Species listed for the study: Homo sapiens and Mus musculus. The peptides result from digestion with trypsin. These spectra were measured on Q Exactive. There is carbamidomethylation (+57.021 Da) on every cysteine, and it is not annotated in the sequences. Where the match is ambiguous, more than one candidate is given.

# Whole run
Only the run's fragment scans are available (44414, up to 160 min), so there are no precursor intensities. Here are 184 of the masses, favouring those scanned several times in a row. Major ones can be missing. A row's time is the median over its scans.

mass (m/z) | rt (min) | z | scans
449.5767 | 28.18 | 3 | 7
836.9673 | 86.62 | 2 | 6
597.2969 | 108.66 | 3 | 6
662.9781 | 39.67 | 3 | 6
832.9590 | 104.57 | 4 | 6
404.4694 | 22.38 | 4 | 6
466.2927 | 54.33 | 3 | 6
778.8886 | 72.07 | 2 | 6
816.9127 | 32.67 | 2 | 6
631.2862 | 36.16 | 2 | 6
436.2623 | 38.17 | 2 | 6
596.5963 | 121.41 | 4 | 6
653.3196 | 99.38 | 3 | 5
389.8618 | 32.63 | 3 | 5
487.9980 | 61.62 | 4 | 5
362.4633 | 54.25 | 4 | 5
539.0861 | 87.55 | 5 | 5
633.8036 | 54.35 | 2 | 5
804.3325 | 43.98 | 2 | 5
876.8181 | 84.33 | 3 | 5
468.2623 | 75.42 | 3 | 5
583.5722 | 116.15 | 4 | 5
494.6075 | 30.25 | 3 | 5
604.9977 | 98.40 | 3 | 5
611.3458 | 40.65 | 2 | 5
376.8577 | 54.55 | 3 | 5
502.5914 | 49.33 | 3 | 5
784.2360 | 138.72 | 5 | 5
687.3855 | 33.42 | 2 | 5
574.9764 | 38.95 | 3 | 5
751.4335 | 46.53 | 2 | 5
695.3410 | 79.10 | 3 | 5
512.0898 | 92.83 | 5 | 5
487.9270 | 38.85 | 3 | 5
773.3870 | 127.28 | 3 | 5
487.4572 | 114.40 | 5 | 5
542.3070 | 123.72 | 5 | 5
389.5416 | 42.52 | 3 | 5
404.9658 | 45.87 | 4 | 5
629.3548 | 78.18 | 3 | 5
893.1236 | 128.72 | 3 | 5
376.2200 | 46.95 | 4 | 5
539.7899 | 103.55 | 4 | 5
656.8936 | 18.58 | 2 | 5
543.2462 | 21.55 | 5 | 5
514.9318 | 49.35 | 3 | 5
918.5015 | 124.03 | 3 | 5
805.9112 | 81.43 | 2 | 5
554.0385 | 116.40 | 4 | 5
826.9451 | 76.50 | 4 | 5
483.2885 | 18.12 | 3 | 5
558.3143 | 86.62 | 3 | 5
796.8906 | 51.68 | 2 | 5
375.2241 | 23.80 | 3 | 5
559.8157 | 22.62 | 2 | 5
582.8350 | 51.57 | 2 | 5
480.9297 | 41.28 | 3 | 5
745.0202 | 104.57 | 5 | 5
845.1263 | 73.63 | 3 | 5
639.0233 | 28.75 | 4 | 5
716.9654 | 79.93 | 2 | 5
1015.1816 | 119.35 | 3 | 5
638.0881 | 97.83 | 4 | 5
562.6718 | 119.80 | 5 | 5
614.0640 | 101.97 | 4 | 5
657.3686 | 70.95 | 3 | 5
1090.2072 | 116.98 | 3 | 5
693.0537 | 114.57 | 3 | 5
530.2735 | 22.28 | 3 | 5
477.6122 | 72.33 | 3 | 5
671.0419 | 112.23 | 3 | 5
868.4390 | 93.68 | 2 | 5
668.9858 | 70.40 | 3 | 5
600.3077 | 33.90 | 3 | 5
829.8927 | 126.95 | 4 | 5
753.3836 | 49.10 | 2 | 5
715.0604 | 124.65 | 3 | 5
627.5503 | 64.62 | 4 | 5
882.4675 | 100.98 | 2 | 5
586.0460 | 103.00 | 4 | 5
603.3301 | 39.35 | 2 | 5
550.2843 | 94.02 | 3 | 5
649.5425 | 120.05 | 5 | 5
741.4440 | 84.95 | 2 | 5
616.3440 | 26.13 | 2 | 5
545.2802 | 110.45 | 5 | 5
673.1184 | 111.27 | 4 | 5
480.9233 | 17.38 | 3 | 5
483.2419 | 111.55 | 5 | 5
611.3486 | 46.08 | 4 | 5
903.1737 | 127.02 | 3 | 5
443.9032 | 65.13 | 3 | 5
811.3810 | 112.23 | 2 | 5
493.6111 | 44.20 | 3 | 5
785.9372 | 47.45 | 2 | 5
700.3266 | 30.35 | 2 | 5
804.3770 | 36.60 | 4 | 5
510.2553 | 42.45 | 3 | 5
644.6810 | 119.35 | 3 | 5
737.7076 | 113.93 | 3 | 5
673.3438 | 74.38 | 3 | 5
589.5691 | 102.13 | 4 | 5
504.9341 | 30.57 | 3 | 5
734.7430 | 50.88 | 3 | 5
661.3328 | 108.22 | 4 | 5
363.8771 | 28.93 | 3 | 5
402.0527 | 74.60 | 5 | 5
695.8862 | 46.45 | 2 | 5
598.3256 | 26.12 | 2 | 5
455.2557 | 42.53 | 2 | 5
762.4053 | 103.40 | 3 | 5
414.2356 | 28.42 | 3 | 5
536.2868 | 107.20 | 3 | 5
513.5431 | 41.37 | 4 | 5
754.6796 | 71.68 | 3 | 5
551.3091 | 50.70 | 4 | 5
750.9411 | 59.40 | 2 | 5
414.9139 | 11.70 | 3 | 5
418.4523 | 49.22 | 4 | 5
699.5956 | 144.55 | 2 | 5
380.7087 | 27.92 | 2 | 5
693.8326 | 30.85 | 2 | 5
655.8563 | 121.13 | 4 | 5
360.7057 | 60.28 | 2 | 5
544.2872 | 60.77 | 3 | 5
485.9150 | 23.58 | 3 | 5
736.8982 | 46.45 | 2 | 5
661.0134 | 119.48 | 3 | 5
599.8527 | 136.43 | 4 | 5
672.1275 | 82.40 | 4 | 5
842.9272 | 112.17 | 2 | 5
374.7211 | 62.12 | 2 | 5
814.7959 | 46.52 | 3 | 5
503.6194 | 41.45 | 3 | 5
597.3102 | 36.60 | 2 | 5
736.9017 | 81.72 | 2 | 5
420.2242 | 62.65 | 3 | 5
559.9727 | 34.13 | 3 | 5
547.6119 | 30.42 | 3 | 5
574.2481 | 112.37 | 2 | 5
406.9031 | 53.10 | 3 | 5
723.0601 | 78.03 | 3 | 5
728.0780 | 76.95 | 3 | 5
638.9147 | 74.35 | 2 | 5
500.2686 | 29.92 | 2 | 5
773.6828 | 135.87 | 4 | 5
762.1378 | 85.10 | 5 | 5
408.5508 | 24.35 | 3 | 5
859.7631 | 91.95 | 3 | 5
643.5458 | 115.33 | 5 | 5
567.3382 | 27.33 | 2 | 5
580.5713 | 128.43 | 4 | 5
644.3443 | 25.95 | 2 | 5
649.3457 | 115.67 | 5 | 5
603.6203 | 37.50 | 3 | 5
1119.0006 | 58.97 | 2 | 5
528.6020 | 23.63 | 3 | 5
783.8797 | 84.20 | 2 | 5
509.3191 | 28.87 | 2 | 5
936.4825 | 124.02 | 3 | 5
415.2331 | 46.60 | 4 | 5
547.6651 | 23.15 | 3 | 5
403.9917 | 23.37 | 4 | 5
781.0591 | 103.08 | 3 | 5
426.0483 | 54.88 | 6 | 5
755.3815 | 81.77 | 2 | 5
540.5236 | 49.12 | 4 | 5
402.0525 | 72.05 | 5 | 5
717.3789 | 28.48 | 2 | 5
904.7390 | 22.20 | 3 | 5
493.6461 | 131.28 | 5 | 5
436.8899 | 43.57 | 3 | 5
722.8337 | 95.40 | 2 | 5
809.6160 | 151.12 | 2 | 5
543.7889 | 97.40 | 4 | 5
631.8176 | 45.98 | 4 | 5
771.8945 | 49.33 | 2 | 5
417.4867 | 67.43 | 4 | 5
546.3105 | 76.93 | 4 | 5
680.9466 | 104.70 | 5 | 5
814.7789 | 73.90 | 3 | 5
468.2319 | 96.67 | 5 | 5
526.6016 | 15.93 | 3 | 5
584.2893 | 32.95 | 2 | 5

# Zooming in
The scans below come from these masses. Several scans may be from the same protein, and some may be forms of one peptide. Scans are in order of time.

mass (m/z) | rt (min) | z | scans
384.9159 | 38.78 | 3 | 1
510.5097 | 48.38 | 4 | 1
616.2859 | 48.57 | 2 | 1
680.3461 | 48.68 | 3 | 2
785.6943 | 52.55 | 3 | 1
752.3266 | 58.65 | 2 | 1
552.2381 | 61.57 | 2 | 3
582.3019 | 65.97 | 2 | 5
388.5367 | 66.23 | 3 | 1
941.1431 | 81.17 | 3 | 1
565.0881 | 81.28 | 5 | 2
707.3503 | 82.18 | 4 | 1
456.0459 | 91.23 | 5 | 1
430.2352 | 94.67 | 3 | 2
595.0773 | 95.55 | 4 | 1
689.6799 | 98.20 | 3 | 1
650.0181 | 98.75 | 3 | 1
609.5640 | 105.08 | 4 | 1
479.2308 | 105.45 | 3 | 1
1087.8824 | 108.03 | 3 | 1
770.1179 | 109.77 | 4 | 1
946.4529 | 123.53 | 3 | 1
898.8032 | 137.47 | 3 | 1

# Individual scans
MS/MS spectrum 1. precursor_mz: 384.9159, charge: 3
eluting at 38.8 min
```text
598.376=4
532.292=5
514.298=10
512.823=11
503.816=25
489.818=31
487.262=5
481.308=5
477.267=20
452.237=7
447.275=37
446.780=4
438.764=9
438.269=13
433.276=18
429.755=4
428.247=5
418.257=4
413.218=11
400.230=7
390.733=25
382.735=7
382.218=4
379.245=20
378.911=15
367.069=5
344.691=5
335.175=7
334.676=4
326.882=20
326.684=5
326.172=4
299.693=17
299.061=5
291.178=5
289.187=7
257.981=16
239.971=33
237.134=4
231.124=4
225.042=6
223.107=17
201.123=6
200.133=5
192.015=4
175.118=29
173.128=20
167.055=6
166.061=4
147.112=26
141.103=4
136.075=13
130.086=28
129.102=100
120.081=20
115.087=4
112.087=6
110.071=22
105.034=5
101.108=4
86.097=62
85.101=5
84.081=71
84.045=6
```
Ions assigned:
| m/z | ion |
|---|---|
| 84.045 | immonium Q-NH3 |
| 84.081 | immonium K-NH3 |
| 86.097 | immonium L/I |
| 101.108 | immonium K |
| 112.087 | immonium R-NH3 |
| 129.102 | y1-H2O |
| 130.086 | y1-NH3 |
| 147.112 | y1 |
| 326.684 | b5^2+ |
| 378.911 | precursor-H2O^3+ |
| 379.245 | precursor-H2O^3+ isotope |
| 382.218 | b6-NH3^2+ |
| 390.733 | b6^2+ |
| 438.269 | b7-H2O^2+ |
| 438.764 | b7-NH3^2+ |
| 447.275 | b7^2+ |
| 503.816 | b8^2+ |
Leading candidate: RRNPQKLIK (prob. 0.95)

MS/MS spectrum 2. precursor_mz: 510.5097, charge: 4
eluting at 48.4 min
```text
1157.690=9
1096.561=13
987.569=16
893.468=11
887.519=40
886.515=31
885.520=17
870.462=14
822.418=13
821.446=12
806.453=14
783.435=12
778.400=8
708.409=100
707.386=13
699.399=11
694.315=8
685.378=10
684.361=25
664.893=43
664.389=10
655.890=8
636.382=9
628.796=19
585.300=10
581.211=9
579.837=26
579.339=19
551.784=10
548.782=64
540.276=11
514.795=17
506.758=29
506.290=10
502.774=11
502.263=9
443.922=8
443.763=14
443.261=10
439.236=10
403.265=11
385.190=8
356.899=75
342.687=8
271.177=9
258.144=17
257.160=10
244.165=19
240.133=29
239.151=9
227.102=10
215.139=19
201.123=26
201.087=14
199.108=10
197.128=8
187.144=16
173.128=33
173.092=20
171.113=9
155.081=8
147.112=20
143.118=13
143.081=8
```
Ions assigned:
| m/z | ion |
|---|---|
| 147.112 | y1 |
| 257.160 | y2-H2O |
| 258.144 | y2-NH3 |
| 342.687 | b6^2+ |
| 403.265 | y3 |
| 548.782 | y9^2+ |
| 581.211 | internal PECGH |
| 628.796 | y10^2+ |
| 636.382 | y5-NH3 |
| 684.361 | b6 |
| 783.435 | b7 |
| 870.462 | y7 |
| 1096.561 | y9 |
Leading candidate: VKNNIDVCPECGHLKQK (prob. 0.90)

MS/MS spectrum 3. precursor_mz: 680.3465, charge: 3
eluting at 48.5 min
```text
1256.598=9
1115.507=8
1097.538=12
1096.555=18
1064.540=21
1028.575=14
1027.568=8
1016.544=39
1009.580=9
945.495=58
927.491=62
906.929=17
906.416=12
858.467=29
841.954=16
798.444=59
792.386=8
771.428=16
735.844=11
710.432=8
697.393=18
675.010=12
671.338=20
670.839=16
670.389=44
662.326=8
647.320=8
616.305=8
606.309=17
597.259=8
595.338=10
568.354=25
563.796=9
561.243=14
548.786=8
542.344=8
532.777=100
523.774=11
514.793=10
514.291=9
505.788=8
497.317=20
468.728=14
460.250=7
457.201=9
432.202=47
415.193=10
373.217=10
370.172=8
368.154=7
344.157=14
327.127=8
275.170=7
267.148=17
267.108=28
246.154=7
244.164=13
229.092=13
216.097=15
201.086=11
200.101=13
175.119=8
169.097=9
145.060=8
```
Ions assigned:
| m/z | ion |
|---|---|
| 275.170 | y2 |
| 548.786 | y9^2+ |
| 647.320 | y16^3+ |
| 710.432 | y6 |
| 735.844 | y12^2+ |
| 792.386 | y13^2+ |
| 906.416 | y15^2+ |
| 1096.555 | y9 |
| 1256.598 | y10 |
Leading candidate: VKNNIDVCPECGHLKQK (prob. 0.90)
Further peaks fit a co-eluting peptide: SGAQASSTPLSPTR [z=2] - b2 145.060, y1 175.119, b3 216.097, b4 344.157, y3 373.217, b5 415.193, y4 460.250, y6 670.389, y8 858.467, y9 945.495

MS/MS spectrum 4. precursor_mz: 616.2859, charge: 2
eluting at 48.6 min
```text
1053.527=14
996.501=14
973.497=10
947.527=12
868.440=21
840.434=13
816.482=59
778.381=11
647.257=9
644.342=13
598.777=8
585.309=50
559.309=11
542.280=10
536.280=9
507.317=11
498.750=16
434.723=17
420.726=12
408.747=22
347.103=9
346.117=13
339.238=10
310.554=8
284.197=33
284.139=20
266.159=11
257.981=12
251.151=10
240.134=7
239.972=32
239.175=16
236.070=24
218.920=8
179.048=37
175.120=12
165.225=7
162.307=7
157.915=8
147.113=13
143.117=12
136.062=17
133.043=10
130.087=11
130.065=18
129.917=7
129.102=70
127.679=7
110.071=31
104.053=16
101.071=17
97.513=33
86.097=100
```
Ions assigned:
| m/z | ion |
|---|---|
| 101.071 | immonium Q |
| 133.043 | immonium C(cam) |
| 179.048 | y1 |
| 236.070 | y2 |
| 346.117 | y3-H2O |
| 347.103 | y3-NH3 |
| 434.723 | b7^2+ |
| 498.750 | b8^2+ |
| 585.309 | b5 |
| 647.257 | y5 |
| 868.440 | b7 |
| 996.501 | b8 |
| 1053.527 | b9 |
Leading candidate: KNRADPWQGC (prob. 0.90)

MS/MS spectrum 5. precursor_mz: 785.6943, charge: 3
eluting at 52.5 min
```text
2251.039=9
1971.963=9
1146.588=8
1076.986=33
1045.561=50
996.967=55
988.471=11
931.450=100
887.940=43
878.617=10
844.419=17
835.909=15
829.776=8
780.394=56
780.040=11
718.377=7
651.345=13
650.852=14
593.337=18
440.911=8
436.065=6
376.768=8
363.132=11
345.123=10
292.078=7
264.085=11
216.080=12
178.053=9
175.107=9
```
Ions assigned:
| m/z | ion |
|---|---|
| 175.107 | a2 |
| 264.085 | internal CM-CO |
| 292.078 | internal CM |
| 345.123 | b3-H2O |
| 363.132 | b3 |
| 593.337 | y9^2+ |
| 650.852 | y10^2+ |
| 780.394 | y13^2+ |
| 835.909 | y14-NH3^2+ |
| 844.419 | y14^2+ |
| 887.940 | y15^2+ |
| 931.450 | y16^2+ |
| 996.967 | y17^2+ |
| 1076.986 | y18^2+ |
Leading candidate: TTCMSSQGSDDEQIKRENIR (prob. 0.90)

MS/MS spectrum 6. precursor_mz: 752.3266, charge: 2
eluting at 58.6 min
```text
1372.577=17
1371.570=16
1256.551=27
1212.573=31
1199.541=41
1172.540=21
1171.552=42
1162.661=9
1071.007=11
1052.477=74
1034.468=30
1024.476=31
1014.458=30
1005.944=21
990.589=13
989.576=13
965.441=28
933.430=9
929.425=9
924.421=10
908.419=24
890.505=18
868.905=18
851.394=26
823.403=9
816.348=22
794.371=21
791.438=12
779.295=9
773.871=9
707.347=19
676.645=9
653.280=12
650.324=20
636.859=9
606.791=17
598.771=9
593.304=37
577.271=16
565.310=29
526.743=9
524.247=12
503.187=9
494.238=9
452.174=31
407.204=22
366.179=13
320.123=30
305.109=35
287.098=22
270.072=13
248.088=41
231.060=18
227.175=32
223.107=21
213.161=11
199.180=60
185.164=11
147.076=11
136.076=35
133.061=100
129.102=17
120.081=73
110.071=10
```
Ions assigned:
| m/z | ion |
|---|---|
| 120.081 | immonium F |
| 133.061 | y1 |
| 136.076 | immonium Y |
| 223.107 | a2 |
| 231.060 | y2-NH3 |
| 248.088 | y2 |
| 287.098 | y3-H2O |
| 305.109 | y3 |
| 320.123 | internal FGD |
| 407.204 | b3 |
| 452.174 | y4 |
| 494.238 | b4 |
| 526.743 | b12^2+ |
| 565.310 | a5 |
| 593.304 | b5 |
| 650.324 | b6 |
| 707.347 | b7 |
| 779.295 | y9-H2O |
| 794.371 | b8 |
| 823.403 | a9 |
| 851.394 | b9 |
| 908.419 | b10 |
| 965.441 | b11 |
| 1024.476 | a12 |
| 1034.468 | b12-H2O |
| 1052.477 | b12 |
| 1171.552 | a13 |
| 1199.541 | b13 |
| 1256.551 | b14 |
| 1371.570 | b15 |
| 1372.577 | b15 isotope |
Leading candidate: SYRSVGGSGGGSFGDN (prob. 0.99)

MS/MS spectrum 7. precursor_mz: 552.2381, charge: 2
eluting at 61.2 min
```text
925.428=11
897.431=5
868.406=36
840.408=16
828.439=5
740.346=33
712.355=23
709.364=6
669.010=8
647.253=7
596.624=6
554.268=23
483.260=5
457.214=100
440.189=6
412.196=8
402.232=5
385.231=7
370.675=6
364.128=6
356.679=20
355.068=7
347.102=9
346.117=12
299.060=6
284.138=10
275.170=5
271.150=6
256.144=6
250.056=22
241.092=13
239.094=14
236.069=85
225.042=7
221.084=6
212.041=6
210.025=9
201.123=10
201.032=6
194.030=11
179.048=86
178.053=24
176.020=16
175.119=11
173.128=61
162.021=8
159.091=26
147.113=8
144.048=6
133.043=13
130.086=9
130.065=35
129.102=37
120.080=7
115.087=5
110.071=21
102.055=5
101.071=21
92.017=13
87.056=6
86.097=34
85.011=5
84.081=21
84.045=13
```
Compared with scan 4, the neutral mass is about 128.10 Da lighter. Recurring here: that scan's y1, y2 and y5. Shifted by that mass, divided by the ion's charge: scan 4's b5 to 457.214 (b4 here), b7 to 740.346 (b6 here), b7^2+ to 370.675 (b6^2+ here), b8 to 868.406 (b7 here), b9 to 925.428 (b8 here).
Ions assigned:
| m/z | ion |
|---|---|
| 84.045 | immonium Q-NH3 |
| 87.056 | a1 |
| 101.071 | immonium Q |
| 133.043 | immonium C(cam) |
| 159.091 | immonium W |
| 179.048 | y1 |
| 236.069 | y2 |
| 256.144 | internal PW-CO |
| 271.150 | b2 |
| 284.138 | internal PW |
| 346.117 | y3-H2O |
| 347.102 | y3-NH3 |
| 364.128 | y3 |
| 370.675 | b6^2+ |
| 412.196 | internal PWQ |
| 440.189 | b4-NH3 |
| 457.214 | b4 |
| 554.268 | b5 |
| 647.253 | y5 |
| 712.355 | a6 |
| 740.346 | b6 |
| 840.408 | a7 |
| 868.406 | b7 |
| 897.431 | a8 |
| 925.428 | b8 |
Leading candidate: NRADPWQGC (prob. 0.99)

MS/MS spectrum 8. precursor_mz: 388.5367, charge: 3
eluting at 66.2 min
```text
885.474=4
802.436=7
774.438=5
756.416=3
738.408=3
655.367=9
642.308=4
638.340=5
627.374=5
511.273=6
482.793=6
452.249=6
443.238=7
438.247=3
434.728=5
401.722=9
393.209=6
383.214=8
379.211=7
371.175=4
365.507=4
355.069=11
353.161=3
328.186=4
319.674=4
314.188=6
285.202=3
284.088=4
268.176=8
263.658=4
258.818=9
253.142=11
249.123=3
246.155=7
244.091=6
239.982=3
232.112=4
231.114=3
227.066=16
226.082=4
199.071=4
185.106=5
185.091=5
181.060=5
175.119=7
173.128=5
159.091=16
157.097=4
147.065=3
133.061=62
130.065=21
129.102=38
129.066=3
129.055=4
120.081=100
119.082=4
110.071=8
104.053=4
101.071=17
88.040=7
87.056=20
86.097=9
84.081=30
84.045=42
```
Ions assigned:
| m/z | ion |
|---|---|
| 84.045 | immonium Q-NH3 |
| 84.081 | immonium K-NH3 |
| 87.056 | immonium N |
| 101.071 | immonium Q |
| 120.081 | immonium F |
| 133.061 | y1 |
| 159.091 | immonium W |
| 244.091 | y2-NH3 |
| 268.176 | b2-NH3 |
| 285.202 | b2 |
| 319.674 | b5-NH3^2+ |
| 328.186 | b5^2+ |
| 393.209 | b6-NH3^2+ |
| 401.722 | b6^2+ |
| 443.238 | b7-H2O^2+ |
| 452.249 | b7^2+ |
| 627.374 | a5 |
| 638.340 | b5-NH3 |
| 655.367 | b5 |
| 774.438 | a6 |
| 802.436 | b6 |
| 885.474 | b7-H2O |
Leading candidate: KRPSWFTQN (prob. 0.99)

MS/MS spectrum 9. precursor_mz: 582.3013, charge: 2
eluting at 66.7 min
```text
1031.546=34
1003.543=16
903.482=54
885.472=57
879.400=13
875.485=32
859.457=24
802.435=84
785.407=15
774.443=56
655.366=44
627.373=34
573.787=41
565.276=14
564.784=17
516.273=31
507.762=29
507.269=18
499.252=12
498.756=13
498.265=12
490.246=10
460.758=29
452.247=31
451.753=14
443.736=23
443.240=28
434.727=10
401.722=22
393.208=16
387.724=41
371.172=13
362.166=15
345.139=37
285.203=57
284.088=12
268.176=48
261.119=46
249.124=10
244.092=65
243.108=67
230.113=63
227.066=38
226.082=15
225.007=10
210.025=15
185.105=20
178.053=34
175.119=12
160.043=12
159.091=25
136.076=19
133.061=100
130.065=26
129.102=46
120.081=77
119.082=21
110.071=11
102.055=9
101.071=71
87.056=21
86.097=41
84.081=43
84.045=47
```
Same neutral mass as scan 8, in a different charge state and at about the same time. Recurring here: scan 8's b2, b5, b6, b6^2+, b7^2+ and y1.
Ions assigned:
| m/z | ion |
|---|---|
| 84.045 | immonium Q-NH3 |
| 84.081 | immonium K-NH3 |
| 87.056 | immonium N |
| 101.071 | immonium Q |
| 120.081 | immonium F |
| 133.061 | y1 |
| 159.091 | immonium W |
| 230.113 | internal TQ |
| 243.108 | y2-H2O |
| 244.092 | y2-NH3 |
| 249.124 | internal FT |
| 261.119 | y2 |
| 268.176 | b2-NH3 |
| 285.203 | b2 |
| 345.139 | y3-NH3 |
| 362.166 | y3 |
| 371.172 | internal PSW |
| 393.208 | b6-NH3^2+ |
| 401.722 | b6^2+ |
| 443.240 | b7-H2O^2+ |
| 443.736 | b7-NH3^2+ |
| 452.247 | b7^2+ |
| 507.269 | b8-H2O^2+ |
| 507.762 | b8-NH3^2+ |
| 516.273 | b8^2+ |
| 573.787 | precursor-NH3^2+ |
| 627.373 | a5 |
| 655.366 | b5 |
| 774.443 | a6 |
| 785.407 | b6-NH3 |
| 802.435 | b6 |
| 875.485 | a7 |
| 879.400 | y7 |
| 885.472 | b7-H2O |
| 903.482 | b7 |
| 1003.543 | a8 |
| 1031.546 | b8 |
Leading candidate: KRPSWFTQN (prob. 0.99)

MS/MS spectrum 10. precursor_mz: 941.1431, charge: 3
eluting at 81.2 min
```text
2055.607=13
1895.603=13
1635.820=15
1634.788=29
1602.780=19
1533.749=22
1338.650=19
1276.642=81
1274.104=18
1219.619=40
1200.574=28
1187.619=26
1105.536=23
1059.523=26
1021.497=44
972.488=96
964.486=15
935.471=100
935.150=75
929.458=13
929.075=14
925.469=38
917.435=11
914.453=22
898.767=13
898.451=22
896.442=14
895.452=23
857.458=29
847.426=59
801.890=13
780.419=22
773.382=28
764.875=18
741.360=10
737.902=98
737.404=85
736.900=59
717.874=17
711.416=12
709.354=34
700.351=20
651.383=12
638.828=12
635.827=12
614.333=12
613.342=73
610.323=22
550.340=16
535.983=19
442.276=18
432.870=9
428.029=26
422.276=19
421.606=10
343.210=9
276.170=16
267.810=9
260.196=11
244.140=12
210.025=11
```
Ions assigned:
| m/z | ion |
|---|---|
| 244.140 | b2 |
| 276.170 | internal FK |
| 343.210 | b3 |
| 422.276 | y3 |
| 442.276 | b4 |
| 550.340 | y4 |
| 610.323 | y10^2+ |
| 613.342 | b6 |
| 635.827 | b12-H2O^2+ |
| 638.828 | y11^2+ |
| 651.383 | y5 |
| 700.351 | b13-H2O^2+ |
| 709.354 | b13^2+ |
| 764.875 | b14-NH3^2+ |
| 773.382 | b14^2+ |
| 780.419 | y6 |
| 801.890 | b15^2+ |
| 857.458 | b8 |
| 895.452 | y7 |
| 914.453 | b17^2+ |
| 925.469 | y16^2+ |
| 935.150 | precursor-H2O^3+ |
| 935.471 | precursor-NH3^3+ |
| 972.488 | b9 |
| 1021.497 | b19^2+ |
| 1059.523 | b10 |
| 1105.536 | y9-NH3 |
| 1187.619 | b11 |
| 1200.574 | b22^2+ |
| 1219.619 | y10 |
| 1274.104 | b23^2+ |
| 1276.642 | y11 |
| 1533.749 | y13 |
| 1602.780 | b15 |
| 1634.788 | y14 |
Leading candidate: SRVVGNPFDSKTEQGPQVDETQFKK (prob. 0.99)

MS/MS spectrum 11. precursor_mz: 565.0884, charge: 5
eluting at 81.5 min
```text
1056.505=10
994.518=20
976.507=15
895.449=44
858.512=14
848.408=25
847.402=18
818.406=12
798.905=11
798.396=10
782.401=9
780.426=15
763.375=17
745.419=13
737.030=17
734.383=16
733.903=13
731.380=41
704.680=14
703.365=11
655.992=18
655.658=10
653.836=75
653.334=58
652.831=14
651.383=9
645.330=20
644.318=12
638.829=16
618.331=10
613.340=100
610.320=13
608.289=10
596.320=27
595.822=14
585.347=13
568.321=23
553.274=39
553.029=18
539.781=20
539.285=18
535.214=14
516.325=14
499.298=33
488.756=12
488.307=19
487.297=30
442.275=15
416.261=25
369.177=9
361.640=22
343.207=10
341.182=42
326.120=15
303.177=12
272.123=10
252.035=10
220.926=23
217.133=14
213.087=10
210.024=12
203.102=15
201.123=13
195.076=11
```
The same neutral mass as scan 10, at another charge and at about the same time. Shared peaks include that scan's b3, b4, b6, y5, y6, y7, y10^2+ and y11^2+.
Ions assigned:
| m/z | ion |
|---|---|
| 343.207 | b3 |
| 442.275 | b4 |
| 488.756 | y8-H2O^2+ |
| 499.298 | b5 |
| 553.274 | y9-NH3^2+ |
| 585.347 | a6 |
| 596.320 | b6-NH3 |
| 610.320 | y10^2+ |
| 613.340 | b6 |
| 638.829 | y11^2+ |
| 651.383 | y5 |
| 655.658 | y17^3+ |
| 655.992 | y17^3+ isotope |
| 704.680 | y18^3+ |
| 737.030 | y19^3+ |
| 780.426 | y6 |
| 895.449 | y7 |
| 976.507 | y8-H2O |
| 994.518 | y8 |
| 1056.505 | y18^2+ |
Leading candidate: SRVVGNPFDSKTEQGPQVDETQFKK (prob. 0.99)

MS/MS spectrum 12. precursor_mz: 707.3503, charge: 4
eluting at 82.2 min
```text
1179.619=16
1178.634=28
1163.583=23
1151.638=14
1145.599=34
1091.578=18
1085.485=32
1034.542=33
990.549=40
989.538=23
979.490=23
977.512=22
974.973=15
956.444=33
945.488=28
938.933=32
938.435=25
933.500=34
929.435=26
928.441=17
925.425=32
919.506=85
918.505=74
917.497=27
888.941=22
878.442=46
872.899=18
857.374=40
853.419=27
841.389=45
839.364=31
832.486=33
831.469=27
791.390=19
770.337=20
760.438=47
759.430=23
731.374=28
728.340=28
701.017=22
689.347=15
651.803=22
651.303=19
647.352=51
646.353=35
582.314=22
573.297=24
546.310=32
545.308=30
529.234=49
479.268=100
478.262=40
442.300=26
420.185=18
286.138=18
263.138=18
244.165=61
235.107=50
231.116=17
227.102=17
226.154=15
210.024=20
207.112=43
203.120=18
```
Ions assigned:
| m/z | ion |
|---|---|
| 442.300 | y4 |
| 651.303 | b14^2+ |
| 651.803 | b14^2+ isotope |
| 728.340 | b16^2+ |
| 731.374 | y6 |
| 841.389 | b18^2+ |
| 878.442 | y7 |
| 925.425 | b20^2+ |
| 974.973 | b21^2+ |
| 977.512 | y8 |
| 1145.599 | y10 |
Leading candidate: KSRPNASGGAACSGPGPEPAVFCEPVVK (prob. 0.90)

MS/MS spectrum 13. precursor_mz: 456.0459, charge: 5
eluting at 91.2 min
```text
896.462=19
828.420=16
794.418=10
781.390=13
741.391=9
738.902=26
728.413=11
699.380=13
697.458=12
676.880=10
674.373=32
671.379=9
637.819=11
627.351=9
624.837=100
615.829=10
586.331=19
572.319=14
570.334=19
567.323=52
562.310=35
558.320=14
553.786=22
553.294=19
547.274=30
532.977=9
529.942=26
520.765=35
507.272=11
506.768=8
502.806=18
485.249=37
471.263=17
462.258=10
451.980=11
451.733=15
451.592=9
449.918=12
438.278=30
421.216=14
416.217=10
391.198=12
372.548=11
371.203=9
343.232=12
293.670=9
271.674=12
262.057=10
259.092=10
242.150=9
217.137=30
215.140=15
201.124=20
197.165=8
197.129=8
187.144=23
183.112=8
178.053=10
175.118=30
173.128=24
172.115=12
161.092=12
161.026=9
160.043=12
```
Ions assigned:
| m/z | ion |
|---|---|
| 161.092 | a2 |
| 175.118 | y1 |
| 438.278 | y7^2+ |
| 449.918 | y11^3+ |
| 502.806 | y8^2+ |
| 558.320 | y9-H2O^2+ |
| 567.323 | y9^2+ |
| 572.319 | b6 |
| 615.829 | y10-H2O^2+ |
| 624.837 | y10^2+ |
| 671.379 | b7 |
| 674.373 | y11^2+ |
| 738.902 | y12^2+ |
| 794.418 | y13-H2O^2+ |
Leading candidate: TSGRVAVEEVDEEGKFVRLR (prob. 0.90)

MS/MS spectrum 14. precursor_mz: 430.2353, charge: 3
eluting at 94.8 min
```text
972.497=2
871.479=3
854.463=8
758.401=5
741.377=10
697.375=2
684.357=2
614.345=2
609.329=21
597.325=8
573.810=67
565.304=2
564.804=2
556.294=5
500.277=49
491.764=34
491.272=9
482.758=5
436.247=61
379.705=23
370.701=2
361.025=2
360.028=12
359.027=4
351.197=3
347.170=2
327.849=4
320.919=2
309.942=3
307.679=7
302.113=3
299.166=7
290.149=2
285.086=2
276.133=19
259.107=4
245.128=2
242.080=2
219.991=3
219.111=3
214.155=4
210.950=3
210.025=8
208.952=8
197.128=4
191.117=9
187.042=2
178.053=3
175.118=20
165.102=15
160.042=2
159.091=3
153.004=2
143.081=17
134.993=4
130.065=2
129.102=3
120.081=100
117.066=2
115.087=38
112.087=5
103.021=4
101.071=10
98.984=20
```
Ions assigned:
| m/z | ion |
|---|---|
| 101.071 | immonium Q |
| 112.087 | immonium R-NH3 |
| 115.087 | a2 |
| 120.081 | immonium F |
| 143.081 | b2 |
| 159.091 | immonium W |
| 175.118 | y1 |
| 191.117 | internal AF-CO |
| 219.111 | internal AF |
| 276.133 | internal FQ |
| 290.149 | b3 |
| 299.166 | y4-NH3^2+ |
| 307.679 | y4^2+ |
| 347.170 | internal AFQ |
| 351.197 | y5^2+ |
| 370.701 | y6-H2O^2+ |
| 379.705 | y6^2+ |
| 436.247 | y7^2+ |
| 491.272 | y8-H2O^2+ |
| 491.764 | y8-NH3^2+ |
| 500.277 | y8^2+ |
| 564.804 | y9-H2O^2+ |
| 565.304 | y9-H2O^2+ isotope |
| 573.810 | y9^2+ |
| 597.325 | y4-NH3 |
| 609.329 | y10^2+ |
| 614.345 | y4 |
| 684.357 | y5-NH3 |
| 741.377 | y6-NH3 |
| 758.401 | y6 |
| 854.463 | y7-NH3 |
| 871.479 | y7 |
Leading candidate: AAFQLGSPWRR (prob. 0.99)

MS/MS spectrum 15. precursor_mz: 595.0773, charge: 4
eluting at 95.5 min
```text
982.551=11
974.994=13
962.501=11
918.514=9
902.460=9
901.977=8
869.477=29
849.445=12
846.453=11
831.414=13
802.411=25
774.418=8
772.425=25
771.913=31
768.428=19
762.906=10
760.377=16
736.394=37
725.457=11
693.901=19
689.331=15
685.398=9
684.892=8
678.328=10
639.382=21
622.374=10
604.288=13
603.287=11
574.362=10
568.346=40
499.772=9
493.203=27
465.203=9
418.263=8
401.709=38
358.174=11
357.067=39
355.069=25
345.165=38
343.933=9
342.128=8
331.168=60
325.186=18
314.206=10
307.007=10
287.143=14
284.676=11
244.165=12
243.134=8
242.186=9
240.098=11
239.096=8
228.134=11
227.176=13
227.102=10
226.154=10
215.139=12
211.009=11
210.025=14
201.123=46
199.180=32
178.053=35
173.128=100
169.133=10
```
Ions assigned: none
Leading candidate: no peptide assigned

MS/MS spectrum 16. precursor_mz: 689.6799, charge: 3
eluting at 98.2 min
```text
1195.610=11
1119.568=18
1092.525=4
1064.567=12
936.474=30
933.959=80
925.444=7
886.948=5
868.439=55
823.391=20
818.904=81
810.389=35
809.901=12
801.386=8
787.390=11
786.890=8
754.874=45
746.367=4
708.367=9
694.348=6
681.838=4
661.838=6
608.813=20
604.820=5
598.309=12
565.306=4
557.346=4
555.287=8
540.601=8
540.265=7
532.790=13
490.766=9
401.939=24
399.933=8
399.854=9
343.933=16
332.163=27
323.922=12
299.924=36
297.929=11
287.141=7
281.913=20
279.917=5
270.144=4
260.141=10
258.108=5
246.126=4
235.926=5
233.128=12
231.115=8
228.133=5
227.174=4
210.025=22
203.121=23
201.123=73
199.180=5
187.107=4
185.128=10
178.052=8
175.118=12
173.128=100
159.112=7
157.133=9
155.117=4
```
Ions assigned:
| m/z | ion |
|---|---|
| 173.128 | a2 |
| 175.118 | y1 |
| 201.123 | b2 |
| 203.121 | internal VM-CO |
| 228.133 | internal VQ |
| 231.115 | internal VM |
| 258.108 | internal QE |
| 332.163 | b3 |
| 490.766 | y8^2+ |
| 555.287 | y9^2+ |
| 604.820 | y10^2+ |
| 661.838 | y11^2+ |
| 681.838 | y12-NH3^2+ |
| 746.367 | y13-NH3^2+ |
| 754.874 | y13^2+ |
| 809.901 | y14-H2O^2+ |
| 810.389 | y14-NH3^2+ |
| 818.904 | y14^2+ |
| 868.439 | y15^2+ |
| 925.444 | y16-NH3^2+ |
| 933.959 | y16^2+ |
Leading candidate: TVMVQEGNVESAYRTLNR (prob. 0.99)

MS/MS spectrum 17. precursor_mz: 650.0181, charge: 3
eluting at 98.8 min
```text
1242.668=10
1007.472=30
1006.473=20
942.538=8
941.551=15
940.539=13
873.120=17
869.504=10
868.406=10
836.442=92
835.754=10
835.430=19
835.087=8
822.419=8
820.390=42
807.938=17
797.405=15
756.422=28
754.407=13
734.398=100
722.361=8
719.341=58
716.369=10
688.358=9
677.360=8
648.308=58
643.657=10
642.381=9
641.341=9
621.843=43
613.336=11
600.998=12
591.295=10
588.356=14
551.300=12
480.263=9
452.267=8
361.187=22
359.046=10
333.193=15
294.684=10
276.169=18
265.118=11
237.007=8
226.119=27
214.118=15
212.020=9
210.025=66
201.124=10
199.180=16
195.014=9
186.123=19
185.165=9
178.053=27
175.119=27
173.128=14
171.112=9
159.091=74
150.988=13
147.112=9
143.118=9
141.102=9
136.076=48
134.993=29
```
Ions assigned:
| m/z | ion |
|---|---|
| 175.119 | y1 |
| 276.169 | b2 |
| 294.684 | y5^2+ |
| 333.193 | b3 |
| 452.267 | a4 |
| 480.263 | b4 |
| 588.356 | y5 |
| 613.336 | y11-NH3^2+ |
| 621.843 | y11^2+ |
| 677.360 | y12-NH3^2+ |
| 688.358 | b6-NH3 |
| 734.398 | y13^2+ |
| 807.938 | y14^2+ |
| 836.442 | y15^2+ |
| 1242.668 | y11 |
Leading candidate: FKGFPQPILSEDGSRIR at M+1 (prob. 0.85); else other (prob. 0.15)

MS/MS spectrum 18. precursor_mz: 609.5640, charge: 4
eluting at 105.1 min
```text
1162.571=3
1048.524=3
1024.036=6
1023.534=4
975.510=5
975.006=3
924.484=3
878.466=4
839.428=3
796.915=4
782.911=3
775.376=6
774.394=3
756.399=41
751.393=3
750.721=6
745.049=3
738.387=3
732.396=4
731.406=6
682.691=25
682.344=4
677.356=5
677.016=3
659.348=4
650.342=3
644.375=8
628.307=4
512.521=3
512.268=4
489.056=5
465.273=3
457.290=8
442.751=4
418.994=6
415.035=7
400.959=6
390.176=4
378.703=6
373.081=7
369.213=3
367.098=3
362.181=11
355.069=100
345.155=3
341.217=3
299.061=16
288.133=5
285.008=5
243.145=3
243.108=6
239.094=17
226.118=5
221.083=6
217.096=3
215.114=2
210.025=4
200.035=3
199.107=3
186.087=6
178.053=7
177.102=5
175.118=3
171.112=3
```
Ions assigned:
| m/z | ion |
|---|---|
| 186.087 | b3 |
| 215.114 | a4 |
| 243.108 | b4 |
| 362.181 | a5 |
| 369.213 | internal PTGL |
| 378.703 | y7^2+ |
| 390.176 | b5 |
| 442.751 | y8^2+ |
| 457.290 | y4 |
| 650.342 | y17^3+ |
| 659.348 | y6 |
| 682.344 | y12^2+ |
| 682.691 | y18^3+ |
| 738.387 | y7-H2O |
| 750.721 | y20^3+ |
| 756.399 | y7 |
| 774.394 | y21^3+ |
| 775.376 | y13^2+ |
| 839.428 | y14^2+ |
| 924.484 | y16^2+ |
| 975.006 | y17^2+ |
| 975.510 | y17^2+ isotope |
| 1023.534 | y18^2+ |
| 1024.036 | y18^2+ isotope |
Leading candidate: GGAGFPTGLKWSFMNKPSDGRPK (prob. 0.99)

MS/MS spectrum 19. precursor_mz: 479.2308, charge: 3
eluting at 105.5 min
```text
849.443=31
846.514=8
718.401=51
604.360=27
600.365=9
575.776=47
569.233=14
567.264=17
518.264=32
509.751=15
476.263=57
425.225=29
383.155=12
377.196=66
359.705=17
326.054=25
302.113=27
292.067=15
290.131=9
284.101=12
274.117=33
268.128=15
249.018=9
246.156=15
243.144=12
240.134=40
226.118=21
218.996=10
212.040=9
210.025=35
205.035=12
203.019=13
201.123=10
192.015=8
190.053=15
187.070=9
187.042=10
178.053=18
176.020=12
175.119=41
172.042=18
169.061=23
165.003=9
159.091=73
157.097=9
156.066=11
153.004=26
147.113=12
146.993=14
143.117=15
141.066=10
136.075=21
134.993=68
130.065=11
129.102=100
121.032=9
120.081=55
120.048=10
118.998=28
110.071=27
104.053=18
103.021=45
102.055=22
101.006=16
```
Ions assigned:
| m/z | ion |
|---|---|
| 102.055 | a1 |
| 104.053 | immonium M |
| 129.102 | internal GV-CO |
| 157.097 | internal GV |
| 159.091 | immonium W |
| 169.061 | b2-H2O |
| 175.119 | y1 |
| 187.070 | b2 |
| 243.144 | internal NK |
| 246.156 | y2 |
| 268.128 | b3-H2O |
| 274.117 | internal DW-CO |
| 302.113 | internal DW |
| 359.705 | y6^2+ |
| 377.196 | y3 |
| 383.155 | b4-H2O |
| 425.225 | y7^2+ |
| 476.263 | y4 |
| 509.751 | y8-NH3^2+ |
| 518.264 | y8^2+ |
| 567.264 | y9-NH3^2+ |
| 569.233 | b5-H2O |
| 575.776 | y9^2+ |
| 604.360 | y5 |
| 718.401 | y6 |
| 849.443 | y7 |
Leading candidate: EGVDWMNKVMAR (prob. 0.99)

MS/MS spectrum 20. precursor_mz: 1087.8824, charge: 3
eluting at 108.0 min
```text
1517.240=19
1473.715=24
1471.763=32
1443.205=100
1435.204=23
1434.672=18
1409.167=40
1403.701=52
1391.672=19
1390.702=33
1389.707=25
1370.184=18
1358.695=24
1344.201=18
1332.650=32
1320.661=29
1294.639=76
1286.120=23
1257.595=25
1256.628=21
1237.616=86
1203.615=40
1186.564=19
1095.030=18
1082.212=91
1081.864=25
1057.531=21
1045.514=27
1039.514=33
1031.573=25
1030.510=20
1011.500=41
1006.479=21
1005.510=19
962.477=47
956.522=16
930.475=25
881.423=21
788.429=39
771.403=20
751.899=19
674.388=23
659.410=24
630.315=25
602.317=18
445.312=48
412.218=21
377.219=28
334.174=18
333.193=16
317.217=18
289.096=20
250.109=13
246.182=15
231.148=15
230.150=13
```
Ions assigned:
| m/z | ion |
|---|---|
| 230.150 | b2 |
| 246.182 | y2 |
| 289.096 | internal CQ |
| 317.217 | y3 |
| 377.219 | b3 |
| 412.218 | internal PTVN |
| 445.312 | y4 |
| 602.317 | y11^2+ |
| 630.315 | b12^2+ |
| 659.410 | y6 |
| 674.388 | b6 |
| 751.899 | y14^2+ |
| 771.403 | b7-NH3 |
| 788.429 | b7 |
| 962.477 | y27^3+ |
| 1011.500 | y28^3+ |
| 1031.573 | y9 |
| 1057.531 | y19-H2O^2+ |
| 1081.864 | precursor-H2O^3+ |
| 1082.212 | precursor-NH3^3+ |
| 1095.030 | y20^2+ |
| 1203.615 | y11 |
| 1237.616 | y23^2+ |
| 1286.120 | y24-NH3^2+ |
| 1294.639 | y24^2+ |
| 1332.650 | y12 |
| 1358.695 | b13 |
| 1403.701 | y13 |
| 1409.167 | b26^2+ |
| 1443.205 | y27^2+ |
| 1471.763 | b14 |
Leading candidate: KTFPTVNPSTGEVICQVAEGDKEDVDKAVK (prob. 0.99)

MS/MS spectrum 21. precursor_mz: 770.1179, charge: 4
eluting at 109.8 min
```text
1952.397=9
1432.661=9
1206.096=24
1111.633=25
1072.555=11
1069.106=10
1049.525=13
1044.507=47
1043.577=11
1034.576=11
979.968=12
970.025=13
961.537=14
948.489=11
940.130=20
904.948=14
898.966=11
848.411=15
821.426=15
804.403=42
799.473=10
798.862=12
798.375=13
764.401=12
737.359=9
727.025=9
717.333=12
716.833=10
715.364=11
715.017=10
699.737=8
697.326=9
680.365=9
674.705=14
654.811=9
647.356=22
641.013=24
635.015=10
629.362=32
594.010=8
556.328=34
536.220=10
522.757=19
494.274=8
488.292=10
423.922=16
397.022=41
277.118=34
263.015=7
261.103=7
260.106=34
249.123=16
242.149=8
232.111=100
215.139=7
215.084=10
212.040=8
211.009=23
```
Ions assigned:
| m/z | ion |
|---|---|
| 232.111 | a2 |
| 260.106 | b2 |
| 536.220 | b4 |
| 556.328 | y11^2+ |
| 629.362 | y6 |
| 799.473 | y8 |
| 804.403 | y22^3+ |
| 940.130 | y25^3+ |
| 1111.633 | y11 |
| 1206.096 | y22^2+ |
Leading candidate: CVFEMPNENDKLNDMEPSKAVPLNASK (prob. 0.60); else other (prob. 0.40)

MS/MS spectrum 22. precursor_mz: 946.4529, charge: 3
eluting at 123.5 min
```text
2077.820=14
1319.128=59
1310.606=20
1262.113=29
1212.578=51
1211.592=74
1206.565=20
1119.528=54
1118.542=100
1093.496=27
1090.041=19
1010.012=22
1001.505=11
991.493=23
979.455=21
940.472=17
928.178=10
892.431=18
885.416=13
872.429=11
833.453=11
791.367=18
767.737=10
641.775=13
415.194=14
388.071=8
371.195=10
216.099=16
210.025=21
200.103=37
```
Ions assigned:
| m/z | ion |
|---|---|
| 200.103 | b2 |
| 216.099 | internal NT |
| 415.194 | b4 |
| 791.367 | y7 |
| 872.429 | b16^2+ |
| 892.431 | y8 |
| 979.455 | y9 |
| 1001.505 | y19-NH3^2+ |
| 1010.012 | y19^2+ |
| 1090.041 | y20^2+ |
| 1093.496 | y10 |
| 1118.542 | y21^2+ |
| 1206.565 | y11 |
| 1211.592 | y22^2+ |
| 1262.113 | y23^2+ |
| 1310.606 | y24-NH3^2+ |
| 1319.128 | y24^2+ |
Leading candidate: AQNTWGCGNSLRTALINSTGEEVAMR at M+1 (prob. 0.90)

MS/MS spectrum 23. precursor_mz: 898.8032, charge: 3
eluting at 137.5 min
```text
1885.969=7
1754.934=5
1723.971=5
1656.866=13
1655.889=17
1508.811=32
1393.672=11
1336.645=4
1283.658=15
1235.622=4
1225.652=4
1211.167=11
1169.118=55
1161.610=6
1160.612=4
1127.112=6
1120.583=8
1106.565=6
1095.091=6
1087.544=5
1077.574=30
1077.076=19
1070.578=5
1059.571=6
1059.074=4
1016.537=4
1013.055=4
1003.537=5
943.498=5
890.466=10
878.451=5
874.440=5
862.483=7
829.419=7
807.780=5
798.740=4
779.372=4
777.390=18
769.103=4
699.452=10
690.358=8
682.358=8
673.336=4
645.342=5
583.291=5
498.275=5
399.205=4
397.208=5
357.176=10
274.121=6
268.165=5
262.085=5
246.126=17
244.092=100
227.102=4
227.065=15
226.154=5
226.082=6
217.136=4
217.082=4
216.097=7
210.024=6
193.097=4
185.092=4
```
Ions assigned:
| m/z | ion |
|---|---|
| 185.092 | internal PS |
| 216.097 | a2 |
| 226.082 | b2-H2O |
| 226.154 | internal PK |
| 227.065 | b2-NH3 |
| 244.092 | b2 |
| 268.165 | internal PGL |
| 357.176 | b3 |
| 399.205 | internal PGLM |
| 498.275 | internal PGLMV |
| 583.291 | internal PSPGLM |
| 645.342 | internal PGLMVF |
| 673.336 | y5 |
| 943.498 | y16^2+ |
| 1077.076 | y19^2+ |
| 1077.574 | y19^2+ isotope |
| 1087.544 | y9 |
| 1120.583 | y20^2+ |
| 1160.612 | y21-NH3^2+ |
| 1169.118 | y21^2+ |
| 1225.652 | y22^2+ |
| 1283.658 | y11 |
| 1508.811 | y13 |
| 1655.889 | y14 |
| 1754.934 | y15 |
| 1885.969 | y16 |
Leading candidate: DQIPSPGLMVFPKPVTALEYTFSR at M+1 (prob. 0.90)

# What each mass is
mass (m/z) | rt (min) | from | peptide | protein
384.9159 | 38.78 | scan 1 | RRNPQKLIK | MRPL32
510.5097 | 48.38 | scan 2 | VKNNIDVCPECGHLKQK | MRPL32
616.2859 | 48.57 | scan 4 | KNRADPWQGC | MRPS21
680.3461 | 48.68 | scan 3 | VKNNIDVCPECGHLKQK | MRPL32
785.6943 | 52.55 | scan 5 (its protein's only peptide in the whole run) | TTCMSSQGSDDEQIKRENIR | SEPTIN10 (rests on one peptide)
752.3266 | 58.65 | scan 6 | SYRSVGGSGGGSFGDN | LMNA
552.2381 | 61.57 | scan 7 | NRADPWQGC | MRPS21
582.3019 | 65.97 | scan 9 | KRPSWFTQN | MRPL32
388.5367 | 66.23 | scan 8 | KRPSWFTQN | MRPL32
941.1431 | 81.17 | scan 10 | SRVVGNPFDSKTEQGPQVDETQFKK | ALDH2
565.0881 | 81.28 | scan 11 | SRVVGNPFDSKTEQGPQVDETQFKK | ALDH2
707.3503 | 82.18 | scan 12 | KSRPNASGGAACSGPGPEPAVFCEPVVK | PDE12
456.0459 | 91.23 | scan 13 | TSGRVAVEEVDEEGKFVRLR | LMNA
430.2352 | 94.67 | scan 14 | AAFQLGSPWRR | ALDH2
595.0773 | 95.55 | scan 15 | no label | -
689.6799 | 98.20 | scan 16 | TVMVQEGNVESAYRTLNR | MRPS21
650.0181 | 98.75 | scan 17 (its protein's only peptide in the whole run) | FKGFPQPILSEDGSRIR at M+1 | MYOF (rests on one peptide)
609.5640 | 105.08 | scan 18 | GGAGFPTGLKWSFMNKPSDGRPK | NDUFV1
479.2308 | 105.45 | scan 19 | EGVDWMNKVMAR | NDUFV1
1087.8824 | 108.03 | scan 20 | KTFPTVNPSTGEVICQVAEGDKEDVDKAVK | ALDH2
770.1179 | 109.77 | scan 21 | CVFEMPNENDKLNDMEPSKAVPLNASK (uncertain) | VAPA, if the peptide is right
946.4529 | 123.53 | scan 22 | AQNTWGCGNSLRTALINSTGEEVAMR at M+1 | LMNA
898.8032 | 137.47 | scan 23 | DQIPSPGLMVFPKPVTALEYTFSR at M+1 | ATP1B3

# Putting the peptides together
- Scans 1, 2, 3, 8 and 9: 3 peptides of Large ribosomal subunit protein bL32m (MRPL32, Q9BYC8). These scans cover residues 94-119 and 180-188 of its 188 residues.
- Scans 4, 7 and 16: 3 peptides of Small ribosomal subunit protein bS21m (MRPS21, P82921). These scans cover residues 11-28 and 78-87 of its 87 residues.
- Scans 6, 13 and 22: 3 peptides of Prelamin-A/C (LMNA, P02545). These scans cover residues 436-455, 516-541 and 625-640 of its 664 residues.
- Scans 10, 11, 14 and 20: 3 peptides of Aldehyde dehydrogenase, mitochondrial (ALDH2, P05091). These scans cover residues 52-81, 85-95 and 345-369 of its 517 residues.
- Scans 18 and 19: 2 peptides of NADH dehydrogenase [ubiquinone] flavoprotein 1, mitochondrial (NDUFV1, P49821). These scans cover residues 89-111 and 387-398 of its 464 residues.